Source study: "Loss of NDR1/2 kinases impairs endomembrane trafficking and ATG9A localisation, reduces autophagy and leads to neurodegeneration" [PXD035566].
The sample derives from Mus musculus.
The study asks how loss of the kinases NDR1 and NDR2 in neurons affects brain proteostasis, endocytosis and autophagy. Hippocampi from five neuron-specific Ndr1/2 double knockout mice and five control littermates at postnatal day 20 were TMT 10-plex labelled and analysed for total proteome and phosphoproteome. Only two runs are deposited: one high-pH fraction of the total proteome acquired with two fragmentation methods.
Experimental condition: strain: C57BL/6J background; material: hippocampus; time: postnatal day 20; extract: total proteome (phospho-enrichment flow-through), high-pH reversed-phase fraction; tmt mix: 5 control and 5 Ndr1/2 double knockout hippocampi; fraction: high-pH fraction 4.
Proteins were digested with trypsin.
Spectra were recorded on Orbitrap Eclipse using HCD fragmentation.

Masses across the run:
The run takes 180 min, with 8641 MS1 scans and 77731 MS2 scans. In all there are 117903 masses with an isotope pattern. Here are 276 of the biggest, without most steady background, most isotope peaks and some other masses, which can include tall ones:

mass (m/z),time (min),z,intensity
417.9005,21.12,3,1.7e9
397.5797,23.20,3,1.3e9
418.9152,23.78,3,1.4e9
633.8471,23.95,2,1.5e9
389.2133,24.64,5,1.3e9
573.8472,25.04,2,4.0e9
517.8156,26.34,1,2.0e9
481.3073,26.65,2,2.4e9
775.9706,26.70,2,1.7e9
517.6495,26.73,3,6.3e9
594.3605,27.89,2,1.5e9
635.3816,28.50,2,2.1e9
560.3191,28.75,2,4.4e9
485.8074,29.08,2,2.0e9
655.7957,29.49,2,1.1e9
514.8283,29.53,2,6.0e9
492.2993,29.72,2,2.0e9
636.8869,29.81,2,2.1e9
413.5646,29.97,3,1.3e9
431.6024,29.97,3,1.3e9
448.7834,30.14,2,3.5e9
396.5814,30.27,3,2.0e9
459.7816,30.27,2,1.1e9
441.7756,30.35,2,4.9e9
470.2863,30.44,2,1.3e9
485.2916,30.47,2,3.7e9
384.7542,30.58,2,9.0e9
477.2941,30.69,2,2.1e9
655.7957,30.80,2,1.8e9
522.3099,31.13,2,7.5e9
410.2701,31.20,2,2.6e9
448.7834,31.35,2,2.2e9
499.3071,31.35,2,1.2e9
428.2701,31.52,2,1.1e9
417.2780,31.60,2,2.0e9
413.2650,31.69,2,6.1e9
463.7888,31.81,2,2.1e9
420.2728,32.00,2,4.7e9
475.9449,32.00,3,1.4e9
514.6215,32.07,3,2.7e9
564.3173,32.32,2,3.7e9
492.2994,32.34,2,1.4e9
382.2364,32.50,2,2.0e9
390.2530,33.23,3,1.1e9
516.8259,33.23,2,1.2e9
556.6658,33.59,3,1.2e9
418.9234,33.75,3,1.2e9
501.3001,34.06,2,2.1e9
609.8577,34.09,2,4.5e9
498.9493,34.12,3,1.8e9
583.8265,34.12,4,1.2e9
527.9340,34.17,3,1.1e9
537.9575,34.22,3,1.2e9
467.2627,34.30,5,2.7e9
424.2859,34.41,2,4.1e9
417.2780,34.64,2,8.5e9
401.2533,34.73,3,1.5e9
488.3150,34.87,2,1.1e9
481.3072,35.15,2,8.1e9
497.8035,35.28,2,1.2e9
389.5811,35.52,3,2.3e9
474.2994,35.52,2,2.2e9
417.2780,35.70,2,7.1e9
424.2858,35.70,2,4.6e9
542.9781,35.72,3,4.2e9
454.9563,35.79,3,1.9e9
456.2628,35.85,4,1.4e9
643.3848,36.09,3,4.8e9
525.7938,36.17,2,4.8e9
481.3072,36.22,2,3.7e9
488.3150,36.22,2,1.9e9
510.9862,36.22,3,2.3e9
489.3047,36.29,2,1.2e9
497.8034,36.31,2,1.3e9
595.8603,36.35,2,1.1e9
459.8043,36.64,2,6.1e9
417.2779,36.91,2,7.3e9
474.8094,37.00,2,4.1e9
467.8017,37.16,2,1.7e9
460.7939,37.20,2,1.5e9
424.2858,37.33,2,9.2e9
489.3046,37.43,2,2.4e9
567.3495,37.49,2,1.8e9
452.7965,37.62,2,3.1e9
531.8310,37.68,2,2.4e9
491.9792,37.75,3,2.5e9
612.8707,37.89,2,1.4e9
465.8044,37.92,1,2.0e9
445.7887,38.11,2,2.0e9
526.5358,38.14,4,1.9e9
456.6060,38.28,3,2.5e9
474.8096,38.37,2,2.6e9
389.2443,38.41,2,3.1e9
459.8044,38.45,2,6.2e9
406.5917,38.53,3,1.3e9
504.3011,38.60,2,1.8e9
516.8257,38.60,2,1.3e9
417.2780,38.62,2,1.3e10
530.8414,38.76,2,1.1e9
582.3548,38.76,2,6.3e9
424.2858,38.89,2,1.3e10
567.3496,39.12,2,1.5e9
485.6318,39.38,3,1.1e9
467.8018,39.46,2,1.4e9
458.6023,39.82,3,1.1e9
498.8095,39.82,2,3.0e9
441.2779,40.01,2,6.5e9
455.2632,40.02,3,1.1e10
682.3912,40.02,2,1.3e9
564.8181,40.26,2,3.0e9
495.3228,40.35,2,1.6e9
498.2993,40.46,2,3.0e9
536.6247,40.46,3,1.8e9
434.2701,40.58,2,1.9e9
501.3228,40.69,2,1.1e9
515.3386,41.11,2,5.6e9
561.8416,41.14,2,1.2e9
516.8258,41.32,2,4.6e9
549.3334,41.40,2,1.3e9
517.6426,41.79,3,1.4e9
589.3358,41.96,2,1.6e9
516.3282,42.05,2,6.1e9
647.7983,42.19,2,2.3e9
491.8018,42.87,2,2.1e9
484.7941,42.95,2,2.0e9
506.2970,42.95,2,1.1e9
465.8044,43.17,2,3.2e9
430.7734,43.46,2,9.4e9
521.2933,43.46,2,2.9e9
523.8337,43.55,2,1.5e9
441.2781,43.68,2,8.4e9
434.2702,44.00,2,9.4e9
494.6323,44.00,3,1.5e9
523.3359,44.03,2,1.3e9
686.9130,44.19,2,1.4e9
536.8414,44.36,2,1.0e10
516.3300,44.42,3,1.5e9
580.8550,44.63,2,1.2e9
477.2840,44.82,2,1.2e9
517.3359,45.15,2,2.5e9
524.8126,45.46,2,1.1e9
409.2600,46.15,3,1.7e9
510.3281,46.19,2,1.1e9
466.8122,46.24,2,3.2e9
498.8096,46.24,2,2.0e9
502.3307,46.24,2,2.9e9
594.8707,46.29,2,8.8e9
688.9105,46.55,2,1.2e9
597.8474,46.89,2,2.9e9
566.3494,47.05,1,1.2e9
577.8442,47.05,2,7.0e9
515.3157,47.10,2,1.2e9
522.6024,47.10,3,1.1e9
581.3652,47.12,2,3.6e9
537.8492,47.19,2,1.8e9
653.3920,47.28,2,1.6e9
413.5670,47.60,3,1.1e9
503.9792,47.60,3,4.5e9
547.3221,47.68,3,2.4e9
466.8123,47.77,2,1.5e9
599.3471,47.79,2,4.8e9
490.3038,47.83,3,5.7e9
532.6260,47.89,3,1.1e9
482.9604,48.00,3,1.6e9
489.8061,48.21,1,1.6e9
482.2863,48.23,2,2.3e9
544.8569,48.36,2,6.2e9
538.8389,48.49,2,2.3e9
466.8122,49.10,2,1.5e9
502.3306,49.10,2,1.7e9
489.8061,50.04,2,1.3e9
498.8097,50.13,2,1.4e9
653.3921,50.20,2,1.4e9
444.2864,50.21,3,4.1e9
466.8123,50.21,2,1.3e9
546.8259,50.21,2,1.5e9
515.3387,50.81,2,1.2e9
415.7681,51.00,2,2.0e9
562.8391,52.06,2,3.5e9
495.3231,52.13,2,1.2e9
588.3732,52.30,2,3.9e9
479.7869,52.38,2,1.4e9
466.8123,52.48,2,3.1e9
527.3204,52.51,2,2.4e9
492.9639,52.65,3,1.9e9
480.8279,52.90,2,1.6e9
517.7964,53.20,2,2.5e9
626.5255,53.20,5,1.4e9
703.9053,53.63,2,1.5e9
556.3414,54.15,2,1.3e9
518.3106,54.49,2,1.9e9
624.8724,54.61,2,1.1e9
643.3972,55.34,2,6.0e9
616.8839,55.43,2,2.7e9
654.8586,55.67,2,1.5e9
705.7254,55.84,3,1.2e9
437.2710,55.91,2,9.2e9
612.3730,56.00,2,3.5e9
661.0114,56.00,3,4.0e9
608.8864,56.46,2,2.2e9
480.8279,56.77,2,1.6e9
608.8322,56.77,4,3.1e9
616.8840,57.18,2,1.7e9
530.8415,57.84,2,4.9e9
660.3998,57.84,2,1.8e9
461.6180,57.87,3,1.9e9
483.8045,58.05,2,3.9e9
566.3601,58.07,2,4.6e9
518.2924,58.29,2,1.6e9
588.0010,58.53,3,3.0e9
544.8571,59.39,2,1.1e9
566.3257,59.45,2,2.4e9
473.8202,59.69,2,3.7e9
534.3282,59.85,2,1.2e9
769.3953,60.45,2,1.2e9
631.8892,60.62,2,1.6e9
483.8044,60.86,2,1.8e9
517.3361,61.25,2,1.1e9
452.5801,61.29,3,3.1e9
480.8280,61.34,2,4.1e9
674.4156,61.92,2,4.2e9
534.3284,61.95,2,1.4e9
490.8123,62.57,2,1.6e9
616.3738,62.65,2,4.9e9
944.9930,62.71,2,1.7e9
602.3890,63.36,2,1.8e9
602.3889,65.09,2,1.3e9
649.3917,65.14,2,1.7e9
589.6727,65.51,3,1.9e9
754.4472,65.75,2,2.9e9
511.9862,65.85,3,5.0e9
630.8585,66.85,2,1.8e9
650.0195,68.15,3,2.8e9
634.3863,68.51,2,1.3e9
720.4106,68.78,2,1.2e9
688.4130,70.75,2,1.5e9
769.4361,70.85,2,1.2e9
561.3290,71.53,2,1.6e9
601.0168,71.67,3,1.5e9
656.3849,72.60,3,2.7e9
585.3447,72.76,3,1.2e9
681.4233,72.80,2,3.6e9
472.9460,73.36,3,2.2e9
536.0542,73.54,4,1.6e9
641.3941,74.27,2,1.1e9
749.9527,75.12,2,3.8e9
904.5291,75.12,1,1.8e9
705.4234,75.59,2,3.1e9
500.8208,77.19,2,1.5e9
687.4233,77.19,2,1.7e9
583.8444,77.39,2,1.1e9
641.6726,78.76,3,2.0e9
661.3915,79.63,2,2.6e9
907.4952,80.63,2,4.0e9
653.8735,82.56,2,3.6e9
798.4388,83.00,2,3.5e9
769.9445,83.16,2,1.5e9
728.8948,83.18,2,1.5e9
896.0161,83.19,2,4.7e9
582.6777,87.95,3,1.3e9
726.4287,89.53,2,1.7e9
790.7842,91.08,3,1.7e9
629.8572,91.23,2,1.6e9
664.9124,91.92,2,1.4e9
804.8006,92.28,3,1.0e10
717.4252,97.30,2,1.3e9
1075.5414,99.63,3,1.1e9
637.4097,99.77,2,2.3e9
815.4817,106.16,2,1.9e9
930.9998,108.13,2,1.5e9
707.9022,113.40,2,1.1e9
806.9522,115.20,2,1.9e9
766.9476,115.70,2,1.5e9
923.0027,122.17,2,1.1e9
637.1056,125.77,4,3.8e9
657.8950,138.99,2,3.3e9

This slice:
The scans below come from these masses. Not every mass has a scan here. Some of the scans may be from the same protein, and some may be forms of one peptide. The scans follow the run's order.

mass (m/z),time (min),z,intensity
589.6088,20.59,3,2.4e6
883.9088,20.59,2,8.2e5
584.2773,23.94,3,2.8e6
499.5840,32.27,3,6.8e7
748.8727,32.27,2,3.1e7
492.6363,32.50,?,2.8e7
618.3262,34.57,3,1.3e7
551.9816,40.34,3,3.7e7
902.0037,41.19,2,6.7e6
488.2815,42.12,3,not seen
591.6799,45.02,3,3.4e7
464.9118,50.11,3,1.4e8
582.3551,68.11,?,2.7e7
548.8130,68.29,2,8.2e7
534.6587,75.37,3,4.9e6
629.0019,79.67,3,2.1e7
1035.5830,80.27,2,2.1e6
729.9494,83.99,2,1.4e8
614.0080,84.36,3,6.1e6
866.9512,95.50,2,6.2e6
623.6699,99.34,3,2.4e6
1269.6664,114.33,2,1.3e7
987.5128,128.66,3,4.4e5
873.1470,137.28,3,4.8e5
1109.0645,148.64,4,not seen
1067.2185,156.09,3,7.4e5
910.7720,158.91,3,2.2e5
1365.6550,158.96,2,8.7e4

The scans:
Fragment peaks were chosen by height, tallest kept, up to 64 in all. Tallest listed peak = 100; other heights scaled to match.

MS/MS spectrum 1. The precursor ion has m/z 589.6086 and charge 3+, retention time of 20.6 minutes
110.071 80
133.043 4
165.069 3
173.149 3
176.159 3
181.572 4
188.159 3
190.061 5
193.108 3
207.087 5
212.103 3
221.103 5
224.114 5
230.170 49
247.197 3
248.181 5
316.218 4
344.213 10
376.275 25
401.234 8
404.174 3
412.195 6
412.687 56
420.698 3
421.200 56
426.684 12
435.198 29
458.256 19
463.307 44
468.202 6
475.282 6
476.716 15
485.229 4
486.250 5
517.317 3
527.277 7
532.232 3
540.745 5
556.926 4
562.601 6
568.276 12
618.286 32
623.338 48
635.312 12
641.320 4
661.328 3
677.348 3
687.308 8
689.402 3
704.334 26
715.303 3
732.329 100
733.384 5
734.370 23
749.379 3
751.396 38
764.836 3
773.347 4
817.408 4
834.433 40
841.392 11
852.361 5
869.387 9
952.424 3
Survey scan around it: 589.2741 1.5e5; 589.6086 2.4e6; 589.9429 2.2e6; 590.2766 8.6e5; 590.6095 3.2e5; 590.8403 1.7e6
Fragment ions: {"b5": 732.329, "imm H": 110.071, "tag ion": 230.170, "y3": 623.338, "y2": 463.307, "y5-CH4SO": 834.433, "y4": 751.396, "b4": 618.286, "b6++": 435.198, "a5": 704.334, "y1": 376.275, "y4-NH3": 734.370, "b3": 458.256, "parent-CH4SO+++": 568.276, "b6-NH3++": 426.684, "a6": 841.392, "b1": 344.213, "b6": 869.387, "b2": 401.234, "y4-H2O": 733.384, "b6-NH3": 852.361, "a1": 316.218, "imm C(cam)": 133.043, "b5-NH3": 715.303, "b7-CH4SO": 952.424}
Call: (tmt)-NGGC(cam)NHM(ox)QC(cam)SK(tmt)
Probability: 99%

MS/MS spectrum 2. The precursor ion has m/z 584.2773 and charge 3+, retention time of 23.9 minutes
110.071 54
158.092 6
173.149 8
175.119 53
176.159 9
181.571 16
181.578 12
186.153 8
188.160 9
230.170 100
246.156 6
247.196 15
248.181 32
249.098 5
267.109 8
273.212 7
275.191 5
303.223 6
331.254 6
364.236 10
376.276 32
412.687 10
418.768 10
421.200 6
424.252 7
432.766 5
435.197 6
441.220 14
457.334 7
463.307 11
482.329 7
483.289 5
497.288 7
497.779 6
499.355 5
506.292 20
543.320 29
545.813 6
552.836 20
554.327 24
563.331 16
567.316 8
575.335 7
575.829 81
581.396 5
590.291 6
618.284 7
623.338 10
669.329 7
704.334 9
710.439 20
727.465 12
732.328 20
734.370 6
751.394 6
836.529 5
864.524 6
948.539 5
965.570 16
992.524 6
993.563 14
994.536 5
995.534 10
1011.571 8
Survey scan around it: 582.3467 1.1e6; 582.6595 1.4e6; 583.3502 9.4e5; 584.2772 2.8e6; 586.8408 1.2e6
Against scan 1, this peptide measures about 15.99 Da lighter. Shared peaks include scan 1's b4, b5, b6++, y1, y2, y3 and y4.
Fragment ions: {"tag ion": 230.170, "imm H": 110.071, "y1": 376.276, "b5": 732.328, "y2": 463.307, "y3": 623.338, "a5": 704.334, "b4": 618.284, "a4": 590.291, "y4-NH3": 734.370, "b6++": 435.197, "y4": 751.394}
Call: (tmt)-NGGC(cam)NHMQC(cam)SK(tmt)
Probability: 99%

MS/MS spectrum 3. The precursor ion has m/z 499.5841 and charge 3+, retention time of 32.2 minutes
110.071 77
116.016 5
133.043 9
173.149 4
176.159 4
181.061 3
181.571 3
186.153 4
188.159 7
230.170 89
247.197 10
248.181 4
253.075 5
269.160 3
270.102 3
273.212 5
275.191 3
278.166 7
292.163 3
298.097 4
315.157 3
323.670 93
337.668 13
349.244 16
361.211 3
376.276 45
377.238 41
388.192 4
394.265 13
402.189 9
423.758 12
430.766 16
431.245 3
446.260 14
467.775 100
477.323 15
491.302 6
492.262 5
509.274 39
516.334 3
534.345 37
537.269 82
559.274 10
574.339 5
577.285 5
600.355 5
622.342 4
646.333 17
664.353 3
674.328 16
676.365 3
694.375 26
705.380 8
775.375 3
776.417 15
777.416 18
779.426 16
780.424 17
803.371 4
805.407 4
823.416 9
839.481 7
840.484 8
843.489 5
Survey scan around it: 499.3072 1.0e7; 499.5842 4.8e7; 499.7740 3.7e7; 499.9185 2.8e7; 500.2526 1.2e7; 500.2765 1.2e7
Fragment ions: {"tag ion": 230.170, "b2": 537.269, "imm H": 110.071, "y1": 376.276, "b1": 377.238, "a2": 509.274, "y3": 534.345, "y4": 694.375, "a3": 646.333, "b3": 674.328, "a1": 349.244, "y2": 477.323, "b3++": 337.668, "b4++": 402.189, "y5": 823.416, "imm C(cam)": 133.043, "b4": 803.371, "y5-H2O": 805.407, "int C(cam)H": 298.097, "y3-H2O": 516.334, "int C(cam)H-CO": 270.102, "a4": 775.375, "y4-H2O": 676.365}
Call: (tmt)-FC(cam)HEC(cam)GTK(tmt)
Probability: 99%

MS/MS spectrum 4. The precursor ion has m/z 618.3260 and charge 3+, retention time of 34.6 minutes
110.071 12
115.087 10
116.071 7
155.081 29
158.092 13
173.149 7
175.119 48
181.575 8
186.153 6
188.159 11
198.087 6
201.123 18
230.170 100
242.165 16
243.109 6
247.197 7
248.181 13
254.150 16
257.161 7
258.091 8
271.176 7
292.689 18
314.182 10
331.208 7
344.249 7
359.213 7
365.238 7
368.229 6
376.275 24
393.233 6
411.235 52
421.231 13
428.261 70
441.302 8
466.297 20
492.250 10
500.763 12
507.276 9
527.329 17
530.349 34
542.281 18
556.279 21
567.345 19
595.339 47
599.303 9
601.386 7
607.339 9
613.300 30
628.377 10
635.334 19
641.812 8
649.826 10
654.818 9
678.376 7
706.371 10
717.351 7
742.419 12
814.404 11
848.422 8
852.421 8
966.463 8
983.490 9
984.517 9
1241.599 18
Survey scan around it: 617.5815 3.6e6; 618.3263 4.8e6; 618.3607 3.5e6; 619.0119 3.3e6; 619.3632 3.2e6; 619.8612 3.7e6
Fragment ions: {"tag ion": 230.170, "y4": 428.261, "y4-NH3": 411.235, "y1": 175.119, "b3-NH3": 595.339, "b9++": 613.300, "int PG": 155.081, "b8++": 556.279, "b2-NH3": 466.297, "int TV": 201.123, "y12": 1241.599, "y5": 527.329, "b2++": 242.165, "int VPG": 254.150, "y1-NH3": 158.092, "y7": 742.419, "y3-NH3": 314.182, "y6": 628.377, "b7++": 492.250, "y10": 984.517, "b7": 983.490, "b10-H2O++": 654.818, "b5-NH3": 852.421, "b7-NH3": 966.463, "int PC(cam)": 258.091, "y2-NH3": 257.161, "y3": 331.208, "int QN": 243.109}
Call: (tmt)-PREPC(cam)GGQNTVPGVR
Probability: 99%

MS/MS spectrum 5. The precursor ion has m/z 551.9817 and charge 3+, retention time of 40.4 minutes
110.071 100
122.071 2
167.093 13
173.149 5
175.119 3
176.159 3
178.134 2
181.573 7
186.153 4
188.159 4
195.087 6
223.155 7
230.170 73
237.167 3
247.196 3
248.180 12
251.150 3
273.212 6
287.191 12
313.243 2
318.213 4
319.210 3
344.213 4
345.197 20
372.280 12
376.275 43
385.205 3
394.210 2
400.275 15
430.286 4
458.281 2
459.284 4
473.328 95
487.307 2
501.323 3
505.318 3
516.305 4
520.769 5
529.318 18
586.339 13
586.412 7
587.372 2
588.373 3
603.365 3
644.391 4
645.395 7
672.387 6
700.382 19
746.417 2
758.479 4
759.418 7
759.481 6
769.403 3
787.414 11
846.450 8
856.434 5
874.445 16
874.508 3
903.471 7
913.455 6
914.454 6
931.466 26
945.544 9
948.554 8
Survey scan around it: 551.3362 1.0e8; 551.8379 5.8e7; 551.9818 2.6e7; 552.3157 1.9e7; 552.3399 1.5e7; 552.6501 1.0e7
Fragment ions: {"imm H": 110.071, "y2": 473.328, "tag ion": 230.170, "y1": 376.275, "b8": 931.466, "b5": 700.382, "b3": 529.318, "b7": 874.445, "b2": 400.275, "b4": 586.339, "int GH-CO": 167.093, "a2": 372.280, "b1": 287.191, "b6": 787.414, "a7": 846.450, "a8": 903.471, "int HL-CO": 223.155, "a6": 759.418, "y3": 586.412, "b8-H2O 13C": 914.454, "b8-H2O": 913.455, "int GH": 195.087, "a5": 672.387, "b7-H2O": 856.434, "a3": 501.323, "int HL": 251.150, "y2++": 237.167, "b6-H2O": 769.403}
Call: (tmt)-GIEGNSSGHLPK(tmt)
Probability: 99%

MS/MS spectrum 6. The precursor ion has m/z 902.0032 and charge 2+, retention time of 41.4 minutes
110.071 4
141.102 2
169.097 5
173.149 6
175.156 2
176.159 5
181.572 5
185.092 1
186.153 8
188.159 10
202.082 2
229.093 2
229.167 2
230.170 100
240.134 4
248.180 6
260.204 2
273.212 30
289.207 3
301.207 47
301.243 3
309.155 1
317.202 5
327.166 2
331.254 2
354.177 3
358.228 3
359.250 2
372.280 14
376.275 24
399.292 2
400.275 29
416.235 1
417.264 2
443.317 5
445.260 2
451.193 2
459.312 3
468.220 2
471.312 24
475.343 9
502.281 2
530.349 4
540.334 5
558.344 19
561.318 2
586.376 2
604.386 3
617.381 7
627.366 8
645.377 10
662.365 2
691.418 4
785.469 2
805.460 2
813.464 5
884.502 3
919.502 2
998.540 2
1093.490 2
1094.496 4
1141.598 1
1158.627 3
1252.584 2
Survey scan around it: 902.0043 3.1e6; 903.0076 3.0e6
Fragment ions: {"tag ion": 230.170, "b1": 301.207, "a1": 273.212, "b2": 400.275, "y1": 376.275, "b3": 471.312, "b4": 558.344, "a2": 372.280, "b5": 645.377, "y2": 475.343, "b5-H2O": 627.366, "a5": 617.381, "int PA": 169.097, "b7": 813.464, "a3": 443.317, "b4-H2O": 540.334, "int PAA": 240.134, "y4": 691.418, "a4": 530.349, "y9": 1158.627, "int PAAN": 354.177, "y3": 604.386, "b8": 884.502, "int PA-CO": 141.102, "y6": 919.502, "y5": 805.460, "a7": 785.469, "int NS": 202.082, "int PAANN": 468.220, "int SPAA": 327.166, "b9": 998.540, "int NN": 229.093, "y3-H2O": 586.376, "y1-NH3": 359.250, "y9-NH3": 1141.598, "int SP": 185.092}
Call: (tmt)-AVASSPAANNSEVK(tmt)
Probability: 99%

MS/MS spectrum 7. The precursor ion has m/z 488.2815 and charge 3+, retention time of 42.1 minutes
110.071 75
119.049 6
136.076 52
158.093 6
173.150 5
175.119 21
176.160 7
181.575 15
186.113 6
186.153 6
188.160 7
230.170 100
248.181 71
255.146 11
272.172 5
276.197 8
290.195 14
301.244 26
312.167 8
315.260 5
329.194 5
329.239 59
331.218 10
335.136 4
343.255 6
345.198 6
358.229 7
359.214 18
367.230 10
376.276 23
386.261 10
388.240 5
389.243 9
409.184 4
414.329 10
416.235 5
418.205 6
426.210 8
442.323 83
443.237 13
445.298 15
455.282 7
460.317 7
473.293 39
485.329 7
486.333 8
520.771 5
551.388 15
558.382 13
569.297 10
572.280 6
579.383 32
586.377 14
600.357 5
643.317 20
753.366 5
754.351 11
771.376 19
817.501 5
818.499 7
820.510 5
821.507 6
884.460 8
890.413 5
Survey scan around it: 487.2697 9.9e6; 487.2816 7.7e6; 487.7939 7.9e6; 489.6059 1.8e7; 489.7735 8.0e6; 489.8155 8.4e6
Fragment ions: {"tag ion": 230.170, "b2": 442.323, "imm H": 110.071, "b1": 329.239, "b3": 579.383, "a1": 301.244, "y1": 175.119, "y6": 643.317, "y7": 771.376, "a3": 551.388, "b3++": 290.195, "y4": 443.237, "y7-NH3": 754.351, "y2-NH3": 255.146, "a2": 414.329, "y4-NH3": 426.210, "y3-NH3": 312.167, "y8": 884.460, "y5": 572.280, "y1-NH3": 158.093, "y2": 272.172, "y7-H2O": 753.366, "y3": 329.194}
Call: (tmt)-VIHIQAENGPR
Probability: 99%

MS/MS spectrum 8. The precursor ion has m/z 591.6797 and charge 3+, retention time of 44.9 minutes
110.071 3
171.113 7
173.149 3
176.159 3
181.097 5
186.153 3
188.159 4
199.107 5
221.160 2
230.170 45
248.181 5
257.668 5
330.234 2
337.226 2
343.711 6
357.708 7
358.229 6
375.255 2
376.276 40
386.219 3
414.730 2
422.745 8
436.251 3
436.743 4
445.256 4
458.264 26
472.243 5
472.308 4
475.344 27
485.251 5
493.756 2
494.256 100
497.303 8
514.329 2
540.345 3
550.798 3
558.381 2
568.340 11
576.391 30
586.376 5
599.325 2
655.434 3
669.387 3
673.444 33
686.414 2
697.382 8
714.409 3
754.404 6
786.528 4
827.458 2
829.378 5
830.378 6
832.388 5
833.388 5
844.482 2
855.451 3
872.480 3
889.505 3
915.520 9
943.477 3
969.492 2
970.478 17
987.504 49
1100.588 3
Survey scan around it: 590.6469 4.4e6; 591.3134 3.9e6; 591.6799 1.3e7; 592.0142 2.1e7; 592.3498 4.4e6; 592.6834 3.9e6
Fragment ions: {"b7++": 494.256, "b7": 987.504, "tag ion": 230.170, "y1": 376.276, "y4": 673.444, "y3": 576.391, "y2": 475.344, "b7-NH3": 970.478, "b3-NH3": 568.340, "b4-NH3": 697.382, "b2-NH3": 497.303, "int PT-CO": 171.113, "b4++": 357.708, "b5-NH3": 754.404, "b1": 358.229, "int PT-H2O": 181.097, "b2++": 257.668, "int PT": 199.107, "b7-H2O++": 485.251, "y5": 786.528, "b6++": 436.743, "b4": 714.409, "b5++": 386.219, "b8": 1100.588, "b6-NH3": 855.451, "b8++": 550.798, "b6": 872.480, "y4-H2O": 655.434, "b2": 514.329, "y3-H2O": 558.381, "a1": 330.234, "b9++": 599.325, "b7-H2O": 969.492, "y4++": 337.226, "a6": 844.482, "a4": 686.414}
Call: (tmt)-QRAEGTDIPTVK(tmt)
Probability: 99%

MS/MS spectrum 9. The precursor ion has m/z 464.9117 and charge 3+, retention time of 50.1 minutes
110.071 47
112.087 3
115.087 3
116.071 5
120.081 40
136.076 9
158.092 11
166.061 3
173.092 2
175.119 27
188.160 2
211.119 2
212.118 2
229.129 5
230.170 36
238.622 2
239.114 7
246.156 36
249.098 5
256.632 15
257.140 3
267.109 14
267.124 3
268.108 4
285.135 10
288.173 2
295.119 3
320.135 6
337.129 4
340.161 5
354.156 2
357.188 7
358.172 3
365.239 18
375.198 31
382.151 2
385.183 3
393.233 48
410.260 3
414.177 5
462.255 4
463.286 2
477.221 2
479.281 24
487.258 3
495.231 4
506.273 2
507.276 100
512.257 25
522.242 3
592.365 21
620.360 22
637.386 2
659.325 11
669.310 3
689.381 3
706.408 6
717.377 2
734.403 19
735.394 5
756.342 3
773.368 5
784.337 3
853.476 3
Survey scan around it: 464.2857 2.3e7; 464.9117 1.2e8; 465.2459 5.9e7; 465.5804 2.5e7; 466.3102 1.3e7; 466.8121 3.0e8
Fragment ions: {"b2": 507.276, "b1": 393.233, "imm H": 110.071, "imm F": 120.081, "y2": 246.156, "tag ion": 230.170, "y3": 375.198, "y1": 175.119, "y4": 512.257, "a2": 479.281, "b3": 620.360, "a3": 592.365, "b4": 734.403, "a1": 365.239, "y4++": 256.632, "int HE": 267.109, "y5": 659.325, "y1-NH3": 158.092, "int FH": 285.135, "imm Y": 136.076, "y3-H2O": 357.188, "int HE-CO": 239.114, "a4": 706.408, "y6": 773.368, "y2-NH3": 229.129, "int FHE": 414.177, "int HE-H2O": 249.098, "y4-NH3": 495.231, "y6-NH3": 756.342, "y3-NH3": 358.172, "imm R-NH3": 112.087, "int FH-CO": 257.140, "b4-NH3": 717.377}
Call: (tmt)-YNLNFHEAR
Probability: 99%

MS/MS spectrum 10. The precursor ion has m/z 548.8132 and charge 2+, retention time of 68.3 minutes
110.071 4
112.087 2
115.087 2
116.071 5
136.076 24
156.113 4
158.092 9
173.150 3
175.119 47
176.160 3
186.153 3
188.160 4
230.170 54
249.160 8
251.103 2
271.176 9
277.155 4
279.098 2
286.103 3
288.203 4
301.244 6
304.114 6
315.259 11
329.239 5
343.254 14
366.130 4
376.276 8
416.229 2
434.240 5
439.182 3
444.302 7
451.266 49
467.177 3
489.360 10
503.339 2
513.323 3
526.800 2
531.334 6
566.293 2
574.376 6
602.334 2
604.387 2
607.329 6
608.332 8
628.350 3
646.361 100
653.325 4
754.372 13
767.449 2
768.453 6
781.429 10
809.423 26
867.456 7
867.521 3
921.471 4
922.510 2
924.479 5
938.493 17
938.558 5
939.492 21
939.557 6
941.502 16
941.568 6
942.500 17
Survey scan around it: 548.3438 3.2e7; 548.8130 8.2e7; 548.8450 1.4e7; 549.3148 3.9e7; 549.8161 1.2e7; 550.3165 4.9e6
Fragment ions: {"b4": 646.361, "tag ion": 230.170, "y3": 451.266, "y1": 175.119, "b5": 809.423, "imm Y": 136.076, "b1": 343.254, "y6": 754.372, "a1": 315.259, "a5": 781.429, "y2-NH3": 271.176, "y1-NH3": 158.092, "int YL-CO": 249.160, "b2": 444.302, "b3": 531.334, "int TSD": 304.114, "y3-NH3": 434.240, "y2": 288.203, "y5": 653.325, "int YL": 277.155, "int SDY": 366.130, "b4-H2O": 628.350, "int TSD-H2O": 286.103, "int TSDY": 467.177, "b3-H2O": 513.323, "b6": 922.510, "int DY-CO": 251.103, "imm R-NH3": 112.087, "y4": 566.293, "int DY": 279.098, "a3": 503.339}
Call: (tmt)-LTSDYLR
Probability: 99%

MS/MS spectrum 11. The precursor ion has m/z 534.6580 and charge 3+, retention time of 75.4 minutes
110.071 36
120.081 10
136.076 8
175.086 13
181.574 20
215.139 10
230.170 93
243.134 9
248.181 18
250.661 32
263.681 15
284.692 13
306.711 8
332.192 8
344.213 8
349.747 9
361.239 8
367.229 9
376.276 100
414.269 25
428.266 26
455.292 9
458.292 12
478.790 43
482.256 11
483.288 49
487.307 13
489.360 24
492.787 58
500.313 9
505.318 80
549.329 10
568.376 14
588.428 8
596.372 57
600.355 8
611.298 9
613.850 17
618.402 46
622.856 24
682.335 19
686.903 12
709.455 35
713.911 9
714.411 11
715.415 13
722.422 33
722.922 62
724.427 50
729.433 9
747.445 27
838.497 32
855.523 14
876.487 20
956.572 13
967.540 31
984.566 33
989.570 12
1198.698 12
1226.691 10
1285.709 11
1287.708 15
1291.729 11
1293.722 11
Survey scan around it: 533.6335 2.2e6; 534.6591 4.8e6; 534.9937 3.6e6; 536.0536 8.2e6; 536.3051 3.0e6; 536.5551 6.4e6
Fragment ions: {"y1": 376.276, "tag ion": 230.170, "y2": 505.318, "b6++": 492.787, "b3-NH3": 596.372, "b2-NH3": 483.288, "y3": 618.402, "b4-NH3": 709.455, "b6": 984.566, "b2++": 250.661, "b5-NH3": 838.497, "b6-NH3": 967.540, "y4": 747.445, "b5++": 428.266, "y5": 876.487, "b8++": 613.850, "b5": 855.523, "a6": 956.572, "y2-H2O": 487.307, "a8": 1198.698, "y6": 989.570, "b8": 1226.691, "int LE-CO": 215.139, "b7++": 549.329, "y4-H2O": 729.433, "b2": 500.313, "int LE": 243.134, "b1": 344.213}
Call: (tmt)-NRILEEIEK(tmt)
Probability: 99%

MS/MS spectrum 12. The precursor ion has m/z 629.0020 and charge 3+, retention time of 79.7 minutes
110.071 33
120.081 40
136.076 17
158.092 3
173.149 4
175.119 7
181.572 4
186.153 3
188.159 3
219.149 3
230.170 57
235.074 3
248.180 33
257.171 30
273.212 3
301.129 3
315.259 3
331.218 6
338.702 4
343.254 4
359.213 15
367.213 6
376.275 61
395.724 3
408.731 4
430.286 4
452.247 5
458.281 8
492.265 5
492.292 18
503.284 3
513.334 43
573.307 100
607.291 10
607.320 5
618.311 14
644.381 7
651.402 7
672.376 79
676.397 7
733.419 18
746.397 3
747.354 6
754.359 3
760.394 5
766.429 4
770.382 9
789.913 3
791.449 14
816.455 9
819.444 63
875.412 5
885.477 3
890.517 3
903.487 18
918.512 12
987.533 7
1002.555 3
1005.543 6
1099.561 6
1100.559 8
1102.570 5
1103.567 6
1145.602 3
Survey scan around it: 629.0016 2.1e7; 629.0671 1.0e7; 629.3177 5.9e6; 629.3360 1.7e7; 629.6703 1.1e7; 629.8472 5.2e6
Fragment ions: {"b3": 573.307, "b4": 672.376, "b5": 819.444, "y1": 376.275, "tag ion": 230.170, "y2": 513.334, "imm F": 120.081, "imm H": 110.071, "y2++": 257.171, "y4": 733.419, "y6-CH4SO": 903.487, "imm Y": 136.076, "b1": 359.213, "a5": 791.449, "b6": 918.512, "y5-CH4SO": 816.455, "b2": 458.281, "a4": 644.381, "b7-H2O": 987.533, "y3": 676.397, "b7": 1005.543, "y4++": 367.213, "a1": 331.218, "y8++": 607.320, "y3++": 338.702, "a2": 430.286, "a6": 890.517, "int YH": 301.129, "b9-CH4SO": 1145.602, "int SM(ox)": 235.074, "y7-CH4SO": 1002.555}
Call: (tmt)-EVDVFVSM(ox)GYHK(tmt)
Probability: 99%

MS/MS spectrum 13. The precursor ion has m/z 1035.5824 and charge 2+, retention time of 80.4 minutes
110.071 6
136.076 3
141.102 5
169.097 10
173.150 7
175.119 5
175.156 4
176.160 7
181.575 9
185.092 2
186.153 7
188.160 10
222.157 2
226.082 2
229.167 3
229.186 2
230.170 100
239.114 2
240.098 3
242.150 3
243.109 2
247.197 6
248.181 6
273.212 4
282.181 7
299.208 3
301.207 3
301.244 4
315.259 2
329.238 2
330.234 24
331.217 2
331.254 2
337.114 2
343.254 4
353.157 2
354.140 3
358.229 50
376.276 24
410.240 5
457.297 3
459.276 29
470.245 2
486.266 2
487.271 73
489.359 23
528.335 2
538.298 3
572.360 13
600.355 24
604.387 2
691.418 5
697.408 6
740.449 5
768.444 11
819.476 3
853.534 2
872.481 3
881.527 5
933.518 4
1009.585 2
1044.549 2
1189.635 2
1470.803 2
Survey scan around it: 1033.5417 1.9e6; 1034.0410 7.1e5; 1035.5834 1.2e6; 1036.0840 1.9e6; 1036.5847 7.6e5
Fragment ions: {"tag ion": 230.170, "b2": 487.271, "b1": 358.229, "a2": 459.276, "a1": 330.234, "b3": 600.355, "y1": 376.276, "y2": 489.359, "a3": 572.360, "b5": 768.444, "int PA": 169.097, "int LPA": 282.181, "b4": 697.408, "b6": 881.527, "y4": 691.418, "a5": 740.449, "int PA-CO": 141.102, "int PALQ": 410.240, "y6": 933.518, "int LQ": 242.150, "y5": 819.476, "int PALQQ": 538.298, "int QN": 243.109, "b2-NH3": 470.245, "b7": 1009.585, "y11": 1470.803, "y3": 604.387, "y7-NH3": 1044.549, "y8": 1189.635, "a6": 853.534}
Call: (tmt)-QELPALQQNQSDLK(tmt)
Probability: 99%

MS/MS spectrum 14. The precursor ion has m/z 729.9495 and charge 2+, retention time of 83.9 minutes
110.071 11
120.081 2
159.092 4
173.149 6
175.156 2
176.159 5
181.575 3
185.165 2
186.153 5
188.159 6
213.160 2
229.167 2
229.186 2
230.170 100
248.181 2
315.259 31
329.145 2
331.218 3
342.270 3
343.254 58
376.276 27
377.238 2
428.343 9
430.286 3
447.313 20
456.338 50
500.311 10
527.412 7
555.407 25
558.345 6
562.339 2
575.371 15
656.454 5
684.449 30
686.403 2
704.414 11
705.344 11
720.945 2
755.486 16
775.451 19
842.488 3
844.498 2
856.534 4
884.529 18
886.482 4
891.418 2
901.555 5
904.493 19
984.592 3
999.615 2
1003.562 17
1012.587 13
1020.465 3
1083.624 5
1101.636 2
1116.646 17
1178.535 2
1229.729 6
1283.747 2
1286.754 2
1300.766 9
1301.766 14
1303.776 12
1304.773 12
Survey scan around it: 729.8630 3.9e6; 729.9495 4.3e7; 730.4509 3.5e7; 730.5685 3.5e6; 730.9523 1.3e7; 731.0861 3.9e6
Fragment ions: {"tag ion": 230.170, "b1": 343.254, "b2": 456.338, "a1": 315.259, "b4": 684.449, "y1": 376.276, "b3": 555.407, "y2": 447.313, "y6": 904.493, "y5": 775.451, "b6": 884.529, "y8": 1116.646, "y7": 1003.562, "b5": 755.486, "y3": 575.371, "b7": 1012.587, "y4": 704.414, "a2": 428.343, "a3": 527.412, "y3-NH3": 558.345, "b8": 1083.624, "a4": 656.454, "a6": 856.534, "y6-H2O": 886.482, "a7": 984.592, "y2-NH3": 430.286, "int LV-CO": 185.165, "y4-H2O": 686.403, "parent-H2O++": 720.945, "int LV": 213.160, "int AEQ": 329.145}
Call: (tmt)-LLVEAEQAK(tmt)
Probability: 99%

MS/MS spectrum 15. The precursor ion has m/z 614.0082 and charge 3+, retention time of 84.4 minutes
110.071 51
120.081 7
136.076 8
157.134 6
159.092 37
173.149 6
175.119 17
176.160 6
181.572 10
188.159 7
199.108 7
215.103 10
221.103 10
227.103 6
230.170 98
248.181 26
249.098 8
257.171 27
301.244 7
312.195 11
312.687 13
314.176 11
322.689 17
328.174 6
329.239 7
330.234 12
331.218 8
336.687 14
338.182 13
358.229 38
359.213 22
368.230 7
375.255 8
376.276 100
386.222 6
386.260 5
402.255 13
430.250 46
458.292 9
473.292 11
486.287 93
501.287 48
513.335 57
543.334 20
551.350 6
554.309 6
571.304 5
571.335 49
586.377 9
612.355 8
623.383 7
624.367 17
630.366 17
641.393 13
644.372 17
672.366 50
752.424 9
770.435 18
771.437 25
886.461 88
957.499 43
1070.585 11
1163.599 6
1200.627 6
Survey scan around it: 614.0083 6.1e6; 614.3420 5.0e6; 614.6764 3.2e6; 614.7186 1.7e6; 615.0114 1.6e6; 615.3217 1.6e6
Fragment ions: {"y1": 376.276, "tag ion": 230.170, "b2": 486.287, "b5": 886.461, "y2": 513.335, "imm H": 110.071, "b3": 672.366, "b6": 957.499, "b1": 358.229, "imm W": 159.092, "y2++": 257.171, "b4": 771.437, "y4": 770.435, "a3": 644.372, "y3-NH3": 624.367, "y3-NH3++": 312.687, "y3": 641.393, "a1": 330.234, "b7": 1070.585, "int VD": 215.103, "y4-H2O": 752.424, "a2": 458.292, "y3-H2O": 623.383}
Call: (tmt)-QQWVDAIEQHK(tmt)
Probability: 99%

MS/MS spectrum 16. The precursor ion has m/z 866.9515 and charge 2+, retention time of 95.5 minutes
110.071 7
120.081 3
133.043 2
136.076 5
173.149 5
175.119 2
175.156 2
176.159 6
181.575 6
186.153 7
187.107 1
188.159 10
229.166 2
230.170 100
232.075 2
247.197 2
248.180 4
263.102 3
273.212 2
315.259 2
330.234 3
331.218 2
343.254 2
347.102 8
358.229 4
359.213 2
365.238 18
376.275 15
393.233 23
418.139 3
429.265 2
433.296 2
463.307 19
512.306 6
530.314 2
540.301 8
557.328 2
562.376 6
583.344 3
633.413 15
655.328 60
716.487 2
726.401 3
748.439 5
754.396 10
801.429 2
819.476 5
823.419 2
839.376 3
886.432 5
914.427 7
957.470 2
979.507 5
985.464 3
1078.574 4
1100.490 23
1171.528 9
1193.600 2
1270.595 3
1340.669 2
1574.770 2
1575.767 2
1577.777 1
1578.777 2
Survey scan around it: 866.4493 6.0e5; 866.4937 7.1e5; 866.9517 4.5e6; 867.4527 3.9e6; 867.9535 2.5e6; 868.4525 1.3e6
Fragment ions: {"tag ion": 230.170, "b3": 655.328, "b7": 1100.490, "b1": 393.233, "y2": 463.307, "a1": 365.238, "y1": 376.275, "y4": 633.413, "b4": 754.396, "b8": 1171.528, "b2": 540.301, "int C(cam)AD": 347.102, "b5": 914.427, "y3": 562.376, "a2": 512.306, "y5": 748.439, "y7": 979.507, "a5": 886.432, "imm Y": 136.076, "y6": 819.476, "y8": 1078.574, "b6": 985.464, "int FD": 263.102, "int C(cam)ADA": 418.139, "imm F": 120.081, "b9": 1270.595, "a4": 726.401, "y10": 1340.669, "imm C(cam)": 133.043, "int C(cam)A": 232.075, "y9": 1193.600, "a6": 957.470, "int VS": 187.107}
Call: (tmt)-YFDVC(cam)ADAVSK(tmt)
Probability: 99%

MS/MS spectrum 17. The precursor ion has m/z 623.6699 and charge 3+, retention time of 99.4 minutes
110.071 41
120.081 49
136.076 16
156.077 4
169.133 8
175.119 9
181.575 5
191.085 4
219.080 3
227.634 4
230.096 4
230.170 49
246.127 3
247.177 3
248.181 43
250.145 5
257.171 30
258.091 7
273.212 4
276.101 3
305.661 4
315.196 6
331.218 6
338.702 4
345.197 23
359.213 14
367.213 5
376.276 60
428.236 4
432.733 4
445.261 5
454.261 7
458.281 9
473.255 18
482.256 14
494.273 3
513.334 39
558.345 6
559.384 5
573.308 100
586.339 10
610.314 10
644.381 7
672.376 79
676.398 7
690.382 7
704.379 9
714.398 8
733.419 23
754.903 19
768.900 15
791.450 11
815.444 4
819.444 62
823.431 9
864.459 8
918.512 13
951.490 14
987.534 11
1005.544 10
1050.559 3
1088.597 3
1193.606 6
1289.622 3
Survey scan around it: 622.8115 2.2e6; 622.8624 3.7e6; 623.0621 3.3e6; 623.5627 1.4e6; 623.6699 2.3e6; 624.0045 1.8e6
Compared with scan 12, the neutral mass is about 16.00 Da lighter. Recurring here: that scan's b7, y1, y2, y2++, y3, y3++, y4 and y4++.
Fragment ions: {"b3": 573.308, "b4": 672.376, "b5": 819.444, "y1": 376.276, "imm F": 120.081, "tag ion": 230.170, "imm H": 110.071, "y2": 513.334, "y2++": 257.171, "y4": 733.419, "imm Y": 136.076, "y6": 951.490, "b1": 359.213, "b6": 918.512, "a5": 791.450, "b7-H2O": 987.534, "b7": 1005.544, "b2": 458.281, "y5": 864.459, "y3": 676.398, "int SMG-H2O": 258.091, "a4": 644.381, "b9": 1193.606, "a1": 331.218, "y4++": 367.213, "y3++": 338.702, "y5++": 432.733, "int SM-CO": 191.085, "y7": 1050.559, "int SMG": 276.101, "int SM": 219.080}
Call: (tmt)-EVDVFVSMGYHK(tmt)
Probability: 99%

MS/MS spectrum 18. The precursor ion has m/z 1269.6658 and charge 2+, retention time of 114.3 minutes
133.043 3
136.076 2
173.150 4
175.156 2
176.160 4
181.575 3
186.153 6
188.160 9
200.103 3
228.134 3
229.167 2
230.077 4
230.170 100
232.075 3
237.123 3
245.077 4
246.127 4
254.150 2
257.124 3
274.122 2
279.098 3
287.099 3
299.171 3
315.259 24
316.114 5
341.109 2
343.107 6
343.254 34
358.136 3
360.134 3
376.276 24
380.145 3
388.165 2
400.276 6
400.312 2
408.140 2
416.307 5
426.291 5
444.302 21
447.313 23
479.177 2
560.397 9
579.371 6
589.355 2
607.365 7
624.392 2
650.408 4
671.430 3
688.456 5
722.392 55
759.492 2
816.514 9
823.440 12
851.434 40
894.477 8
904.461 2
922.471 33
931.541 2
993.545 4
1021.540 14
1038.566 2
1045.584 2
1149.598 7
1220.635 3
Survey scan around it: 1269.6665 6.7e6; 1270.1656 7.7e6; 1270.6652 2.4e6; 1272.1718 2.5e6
Fragment ions: {"tag ion": 230.170, "b4": 722.392, "b5": 851.434, "b1": 343.254, "b6": 922.471, "a1": 315.259, "y1": 376.276, "y2": 447.313, "b2": 444.302, "b7": 1021.540, "a5": 823.440, "y3": 560.397, "y6": 816.514, "a6": 894.477, "b8": 1149.598, "b3": 607.365, "a3": 579.371, "int DEA": 316.114, "a2": 416.307, "y4": 688.456, "b2-H2O": 426.291, "int C(cam)L-CO": 246.127, "int DE": 245.077, "a7": 993.545, "int ND": 230.077, "int QA": 200.103, "int VQ": 228.134, "int TYD": 380.145, "int NDG": 287.099, "int QAC(cam)": 360.134, "int AC(cam)": 232.075, "y4-NH3": 671.430, "imm C(cam)": 133.043, "int AVQ": 299.171, "int GAQ": 257.124, "int YD": 279.098, "b9": 1220.635, "int NDGA": 358.136, "int C(cam)L": 274.122, "imm Y": 136.076, "int C(cam)LN": 388.165, "b6-H2O": 904.461, "b3-H2O": 589.355, "y5": 759.492, "int YDEA": 479.177, "y7": 931.541, "y8": 1045.584, "int YDE": 408.140}
Call: (tmt)-LTYDEAVQAC(cam)LNDGAQIAK(tmt)
Probability: 99%

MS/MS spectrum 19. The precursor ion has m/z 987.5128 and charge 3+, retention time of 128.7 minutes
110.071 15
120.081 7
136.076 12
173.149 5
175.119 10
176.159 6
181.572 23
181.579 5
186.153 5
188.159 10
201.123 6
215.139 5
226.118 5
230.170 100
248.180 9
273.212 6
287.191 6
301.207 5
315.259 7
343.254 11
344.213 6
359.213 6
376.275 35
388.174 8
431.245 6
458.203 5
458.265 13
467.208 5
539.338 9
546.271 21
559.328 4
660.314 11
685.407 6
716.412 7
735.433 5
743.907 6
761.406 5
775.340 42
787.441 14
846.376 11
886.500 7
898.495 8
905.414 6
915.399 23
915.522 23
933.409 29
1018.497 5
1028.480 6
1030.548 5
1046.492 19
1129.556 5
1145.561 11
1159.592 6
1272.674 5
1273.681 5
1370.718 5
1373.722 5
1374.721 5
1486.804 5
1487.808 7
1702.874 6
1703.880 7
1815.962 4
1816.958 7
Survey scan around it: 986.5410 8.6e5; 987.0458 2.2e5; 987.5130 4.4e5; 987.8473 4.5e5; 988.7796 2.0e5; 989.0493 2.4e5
Fragment ions: {"tag ion": 230.170, "b6": 775.340, "y1": 376.275, "b8": 933.409, "y5": 915.522, "b8-H2O": 915.399, "b4": 546.271, "b9": 1046.492, "y5++": 458.265, "imm Y": 136.076, "b7": 846.376, "b5": 660.314, "b10": 1145.561, "y2": 539.338, "y5-NH3": 898.495, "y13 13C": 1816.958, "y10 13C": 1487.808, "y12 13C": 1703.880, "b2": 344.213, "a8": 905.414, "b1": 287.191, "b9-H2O": 1028.480, "y10++": 743.907, "y7": 1159.592, "b3": 431.245, "int SL": 201.123, "y12": 1702.874, "y8 13C": 1273.681, "y9 13C": 1374.721, "a9": 1018.497, "y8": 1272.674, "int IT": 215.139, "y10": 1486.804, "y4-NH3": 735.433, "y6": 1030.548, "y9": 1373.722, "y13": 1815.962}
Call: (tmt)-GGSDNDASLVITDLTLEDYGRYK(tmt)
Probability: 99%

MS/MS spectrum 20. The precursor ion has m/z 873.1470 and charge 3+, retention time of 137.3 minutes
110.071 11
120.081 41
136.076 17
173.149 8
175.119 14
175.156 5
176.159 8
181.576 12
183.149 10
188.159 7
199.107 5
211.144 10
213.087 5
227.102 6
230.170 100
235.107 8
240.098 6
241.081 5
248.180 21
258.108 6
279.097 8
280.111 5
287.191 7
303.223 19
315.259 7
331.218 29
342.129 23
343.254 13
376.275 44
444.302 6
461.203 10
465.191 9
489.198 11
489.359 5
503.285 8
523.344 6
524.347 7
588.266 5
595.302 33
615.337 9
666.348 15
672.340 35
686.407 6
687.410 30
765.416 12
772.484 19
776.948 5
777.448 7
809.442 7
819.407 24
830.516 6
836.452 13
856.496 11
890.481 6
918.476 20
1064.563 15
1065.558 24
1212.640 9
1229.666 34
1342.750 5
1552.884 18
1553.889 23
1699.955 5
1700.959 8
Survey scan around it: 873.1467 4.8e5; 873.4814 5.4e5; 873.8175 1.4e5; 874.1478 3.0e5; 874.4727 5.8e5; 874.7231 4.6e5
Fragment ions: {"tag ion": 230.170, "y1": 376.275, "imm F": 120.081, "b4": 672.340, "y8": 1229.666, "b1": 331.218, "b5": 819.407, "y11 13C": 1553.889, "int PED": 342.129, "b6": 918.476, "a1": 303.223, "y11": 1552.884, "int PEDF": 489.198, "y8++": 615.337, "y8-NH3": 1212.640, "y12 13C": 1700.959, "y11++ 13C": 777.448, "a6": 890.481, "y9": 1342.750, "y11++": 776.948, "y12": 1699.955, "int PEDFV": 588.266}
Call: (tmt)-TPEDFVFPLLPNEELRDK(tmt)
Probability: 90%

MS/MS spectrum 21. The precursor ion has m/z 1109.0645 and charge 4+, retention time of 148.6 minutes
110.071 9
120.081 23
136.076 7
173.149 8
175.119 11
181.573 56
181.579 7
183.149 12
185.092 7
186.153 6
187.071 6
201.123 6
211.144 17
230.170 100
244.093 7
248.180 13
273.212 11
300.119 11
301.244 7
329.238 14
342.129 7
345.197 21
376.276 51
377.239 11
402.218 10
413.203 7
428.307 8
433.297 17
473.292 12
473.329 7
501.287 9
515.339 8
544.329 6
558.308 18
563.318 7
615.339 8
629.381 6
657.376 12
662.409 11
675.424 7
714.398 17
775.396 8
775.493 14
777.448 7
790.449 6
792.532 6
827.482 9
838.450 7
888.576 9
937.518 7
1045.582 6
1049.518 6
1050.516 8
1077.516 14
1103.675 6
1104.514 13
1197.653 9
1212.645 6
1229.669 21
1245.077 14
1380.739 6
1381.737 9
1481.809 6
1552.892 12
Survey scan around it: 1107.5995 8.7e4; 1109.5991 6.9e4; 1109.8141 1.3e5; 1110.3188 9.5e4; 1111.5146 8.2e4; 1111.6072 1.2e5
Compared with scan 20, the neutral mass is about 1815.81 Da heavier. Shared peaks include that scan's y1, y8, y8++ and y11.
Fragment ions: {"tag ion": 230.170, "y1": 376.276, "imm F": 120.081, "b1": 345.197, "y8": 1229.669, "b4": 558.308, "b6": 714.398, "y11": 1552.892, "b5": 657.376, "a3": 473.292, "b2": 402.218, "b7": 827.482, "b3": 501.287, "y8++": 615.339, "int PED": 342.129, "a5": 629.381, "y8-NH3": 1212.645}
Call: (tmt)-DGVGVGISC(cam)MAQDC(cam)PLRTPEDFVFPLLPNEELRDK(tmt)
Probability: 90%

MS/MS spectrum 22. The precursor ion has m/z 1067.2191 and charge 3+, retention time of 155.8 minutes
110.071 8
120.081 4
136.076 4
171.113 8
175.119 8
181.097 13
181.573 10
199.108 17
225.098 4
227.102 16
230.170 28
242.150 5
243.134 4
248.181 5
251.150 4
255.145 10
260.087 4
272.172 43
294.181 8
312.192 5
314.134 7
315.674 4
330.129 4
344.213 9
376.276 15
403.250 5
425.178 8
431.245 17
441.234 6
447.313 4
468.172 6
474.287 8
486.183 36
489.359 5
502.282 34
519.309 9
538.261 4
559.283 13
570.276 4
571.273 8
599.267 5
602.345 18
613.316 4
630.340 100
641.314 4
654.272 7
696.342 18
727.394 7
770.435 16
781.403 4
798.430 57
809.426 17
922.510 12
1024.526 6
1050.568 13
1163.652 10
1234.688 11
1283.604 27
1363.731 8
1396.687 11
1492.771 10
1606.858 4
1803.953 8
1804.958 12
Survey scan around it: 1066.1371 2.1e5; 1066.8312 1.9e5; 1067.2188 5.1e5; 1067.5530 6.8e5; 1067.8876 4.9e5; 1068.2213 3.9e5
Fragment ions: {"b4": 630.340, "b6": 798.430, "y2": 272.172, "int PESGD": 486.183, "b3": 502.282, "tag ion": 230.170, "b11": 1283.604, "a4": 602.345, "y6": 696.342, "y7": 809.426, "b2": 431.245, "int PT": 199.108, "int PE": 227.102, "a6": 770.435, "int PT-H2O": 181.097, "y9": 1050.568, "y5": 559.283, "y8": 922.510, "y16 13C": 1804.958, "y11": 1234.688, "b12": 1396.687, "y13": 1492.771, "y2-NH3": 255.145, "y10": 1163.652, "b1": 344.213, "y1": 175.119, "int LPT-H2O": 294.181, "a3": 474.287, "y16": 1803.953, "int PT-CO": 171.113, "imm H": 110.071, "y12": 1363.731, "int HSAE": 425.178, "b5": 727.394, "int PES": 314.134, "int PTIE": 441.234, "b8": 1024.526, "int LQ": 242.150, "int PESGDL": 599.267, "a2": 403.250, "int LPT": 312.192, "int PTIEEA": 641.314, "b4-NH3": 613.316, "int PTIEE": 570.276, "int IE": 243.134, "int SGD": 260.087, "int EEA": 330.129, "int HS": 225.098, "int IH": 251.150, "b6-NH3": 781.403}
Call: (tmt)-NSAQPAPESGDLPTIEEALQIIHSAEPR
Probability: 99%

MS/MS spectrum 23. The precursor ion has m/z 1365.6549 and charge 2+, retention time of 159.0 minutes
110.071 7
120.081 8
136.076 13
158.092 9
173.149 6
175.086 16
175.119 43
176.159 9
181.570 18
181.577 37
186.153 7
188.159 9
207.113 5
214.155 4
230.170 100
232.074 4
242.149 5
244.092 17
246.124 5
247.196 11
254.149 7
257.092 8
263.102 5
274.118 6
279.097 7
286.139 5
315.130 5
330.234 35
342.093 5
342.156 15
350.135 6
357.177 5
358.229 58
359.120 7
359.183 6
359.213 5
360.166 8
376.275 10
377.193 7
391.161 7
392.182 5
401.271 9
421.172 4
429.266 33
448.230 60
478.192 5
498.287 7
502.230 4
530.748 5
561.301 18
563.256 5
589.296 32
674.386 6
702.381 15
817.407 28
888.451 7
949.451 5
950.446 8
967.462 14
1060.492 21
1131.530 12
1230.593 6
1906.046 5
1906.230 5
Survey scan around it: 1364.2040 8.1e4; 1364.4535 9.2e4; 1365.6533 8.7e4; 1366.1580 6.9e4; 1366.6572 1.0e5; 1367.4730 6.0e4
Fragment ions: {"tag ion": 230.170, "y3": 448.230, "b1": 358.229, "y1": 175.119, "a1": 330.234, "b2": 429.266, "b3": 589.296, "b5": 817.407, "b7": 1060.492, "a3": 561.301, "int DQ": 244.092, "b4": 702.381, "y7": 967.462, "imm Y": 136.076, "b8": 1131.530, "a2": 401.271, "y1-NH3": 158.092, "imm F": 120.081, "y2-NH3": 360.166, "int FDQ": 391.161, "y2": 377.193, "int DQD": 359.120, "int YD": 279.097, "int SFD": 350.135, "y2-H2O": 359.183, "int AW(ox)": 274.118, "a4": 674.386, "b9": 1230.593, "int QDA": 315.130, "int DAV": 286.139, "y4": 563.256, "int LDQ": 357.177, "int LYD": 392.182, "int FD": 263.102, "y7-H2O": 949.451, "int SFDQ": 478.192, "int QL": 242.149, "int AW(ox)-CO": 246.124, "int ASFD": 421.172, "int QL-CO": 214.155, "int AC(cam)": 232.074}
Call: (tmt)-QAC(cam)LDQDAVIASFDQLYDAW(ox)R
Probability: 90%

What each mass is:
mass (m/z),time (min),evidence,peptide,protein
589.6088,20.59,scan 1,(tmt)-NGGC(cam)NHM(ox)QC(cam)SK(tmt),Arih2
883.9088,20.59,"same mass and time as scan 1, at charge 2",(tmt)-NGGC(cam)NHM(ox)QC(cam)SK(tmt),Arih2
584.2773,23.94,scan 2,(tmt)-NGGC(cam)NHMQC(cam)SK(tmt),Arih2
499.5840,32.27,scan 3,(tmt)-FC(cam)HEC(cam)GTK(tmt),Zc2hc1a
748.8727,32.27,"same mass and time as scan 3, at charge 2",(tmt)-FC(cam)HEC(cam)GTK(tmt),Zc2hc1a
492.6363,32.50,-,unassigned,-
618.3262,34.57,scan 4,(tmt)-PREPC(cam)GGQNTVPGVR,Hapln1
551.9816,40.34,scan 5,(tmt)-GIEGNSSGHLPK(tmt),Zc2hc1a
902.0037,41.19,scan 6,(tmt)-AVASSPAANNSEVK(tmt),Camsap3
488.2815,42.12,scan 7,(tmt)-VIHIQAENGPR,Hapln1
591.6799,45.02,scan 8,(tmt)-QRAEGTDIPTVK(tmt),Zc2hc1a
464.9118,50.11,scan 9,(tmt)-YNLNFHEAR,Hapln1
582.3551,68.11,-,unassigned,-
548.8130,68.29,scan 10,(tmt)-LTSDYLR,Hapln1
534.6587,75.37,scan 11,(tmt)-NRILEEIEK(tmt),Camsap3
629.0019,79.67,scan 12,(tmt)-EVDVFVSM(ox)GYHK(tmt),Hapln1
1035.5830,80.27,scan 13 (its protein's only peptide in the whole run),(tmt)-QELPALQQNQSDLK(tmt),Macf1 (rests on one peptide)
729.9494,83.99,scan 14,(tmt)-LLVEAEQAK(tmt),Hapln1
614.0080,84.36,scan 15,(tmt)-QQWVDAIEQHK(tmt),Cert1
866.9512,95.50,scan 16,(tmt)-YFDVC(cam)ADAVSK(tmt),Cert1
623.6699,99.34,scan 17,(tmt)-EVDVFVSMGYHK(tmt),Hapln1
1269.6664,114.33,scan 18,(tmt)-LTYDEAVQAC(cam)LNDGAQIAK(tmt),Hapln1
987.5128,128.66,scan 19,(tmt)-GGSDNDASLVITDLTLEDYGRYK(tmt),Hapln1
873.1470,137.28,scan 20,(tmt)-TPEDFVFPLLPNEELRDK(tmt),Arih2
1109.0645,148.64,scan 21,(tmt)-DGVGVGISC(cam)MAQDC(cam)PLRTPEDFVFPLLPNEELRDK(tmt),Arih2
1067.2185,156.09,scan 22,(tmt)-NSAQPAPESGDLPTIEEALQIIHSAEPR,Camsap3
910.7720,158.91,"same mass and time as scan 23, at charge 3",(tmt)-QAC(cam)LDQDAVIASFDQLYDAW(ox)R,Hapln1
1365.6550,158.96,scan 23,(tmt)-QAC(cam)LDQDAVIASFDQLYDAW(ox)R,Hapln1

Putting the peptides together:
- Scans 1, 2, 20 and 21: 3 peptides of E3 ubiquitin-protein ligase ARIH2 (Arih2, Q9Z1K6). These scans cover residues 174-208 and 306-316 of its 492 residues.
- Scans 3, 5 and 8: 3 peptides of Zinc finger C2HC domain-containing protein 1A (Zc2hc1a, Q8BJH1). These scans cover residues 54-65 and 286-305 of its 324 residues.
- Scans 4, 7, 9, 10, 12, 14, 17, 18, 19 and 23: 9 peptides of Hyaluronan and proteoglycan link protein 1 (Hapln1, Q9QUP5). These scans cover residues 31-50, 86-104, 118-140, 172-201, 224-238 and 272-290 of its 356 residues.
- Scans 6, 11 and 22: 3 peptides of Calmodulin-regulated spectrin-associated protein 3 (Camsap3, Q80VC9). These scans cover residues 447-474, 551-564 and 1147-1155 of its 1252 residues.
- Scans 15 and 16: 2 peptides of Ceramide transfer protein (Cert1, Q9EQG9). These scans cover residues 106-116 and 181-191 of its 624 residues.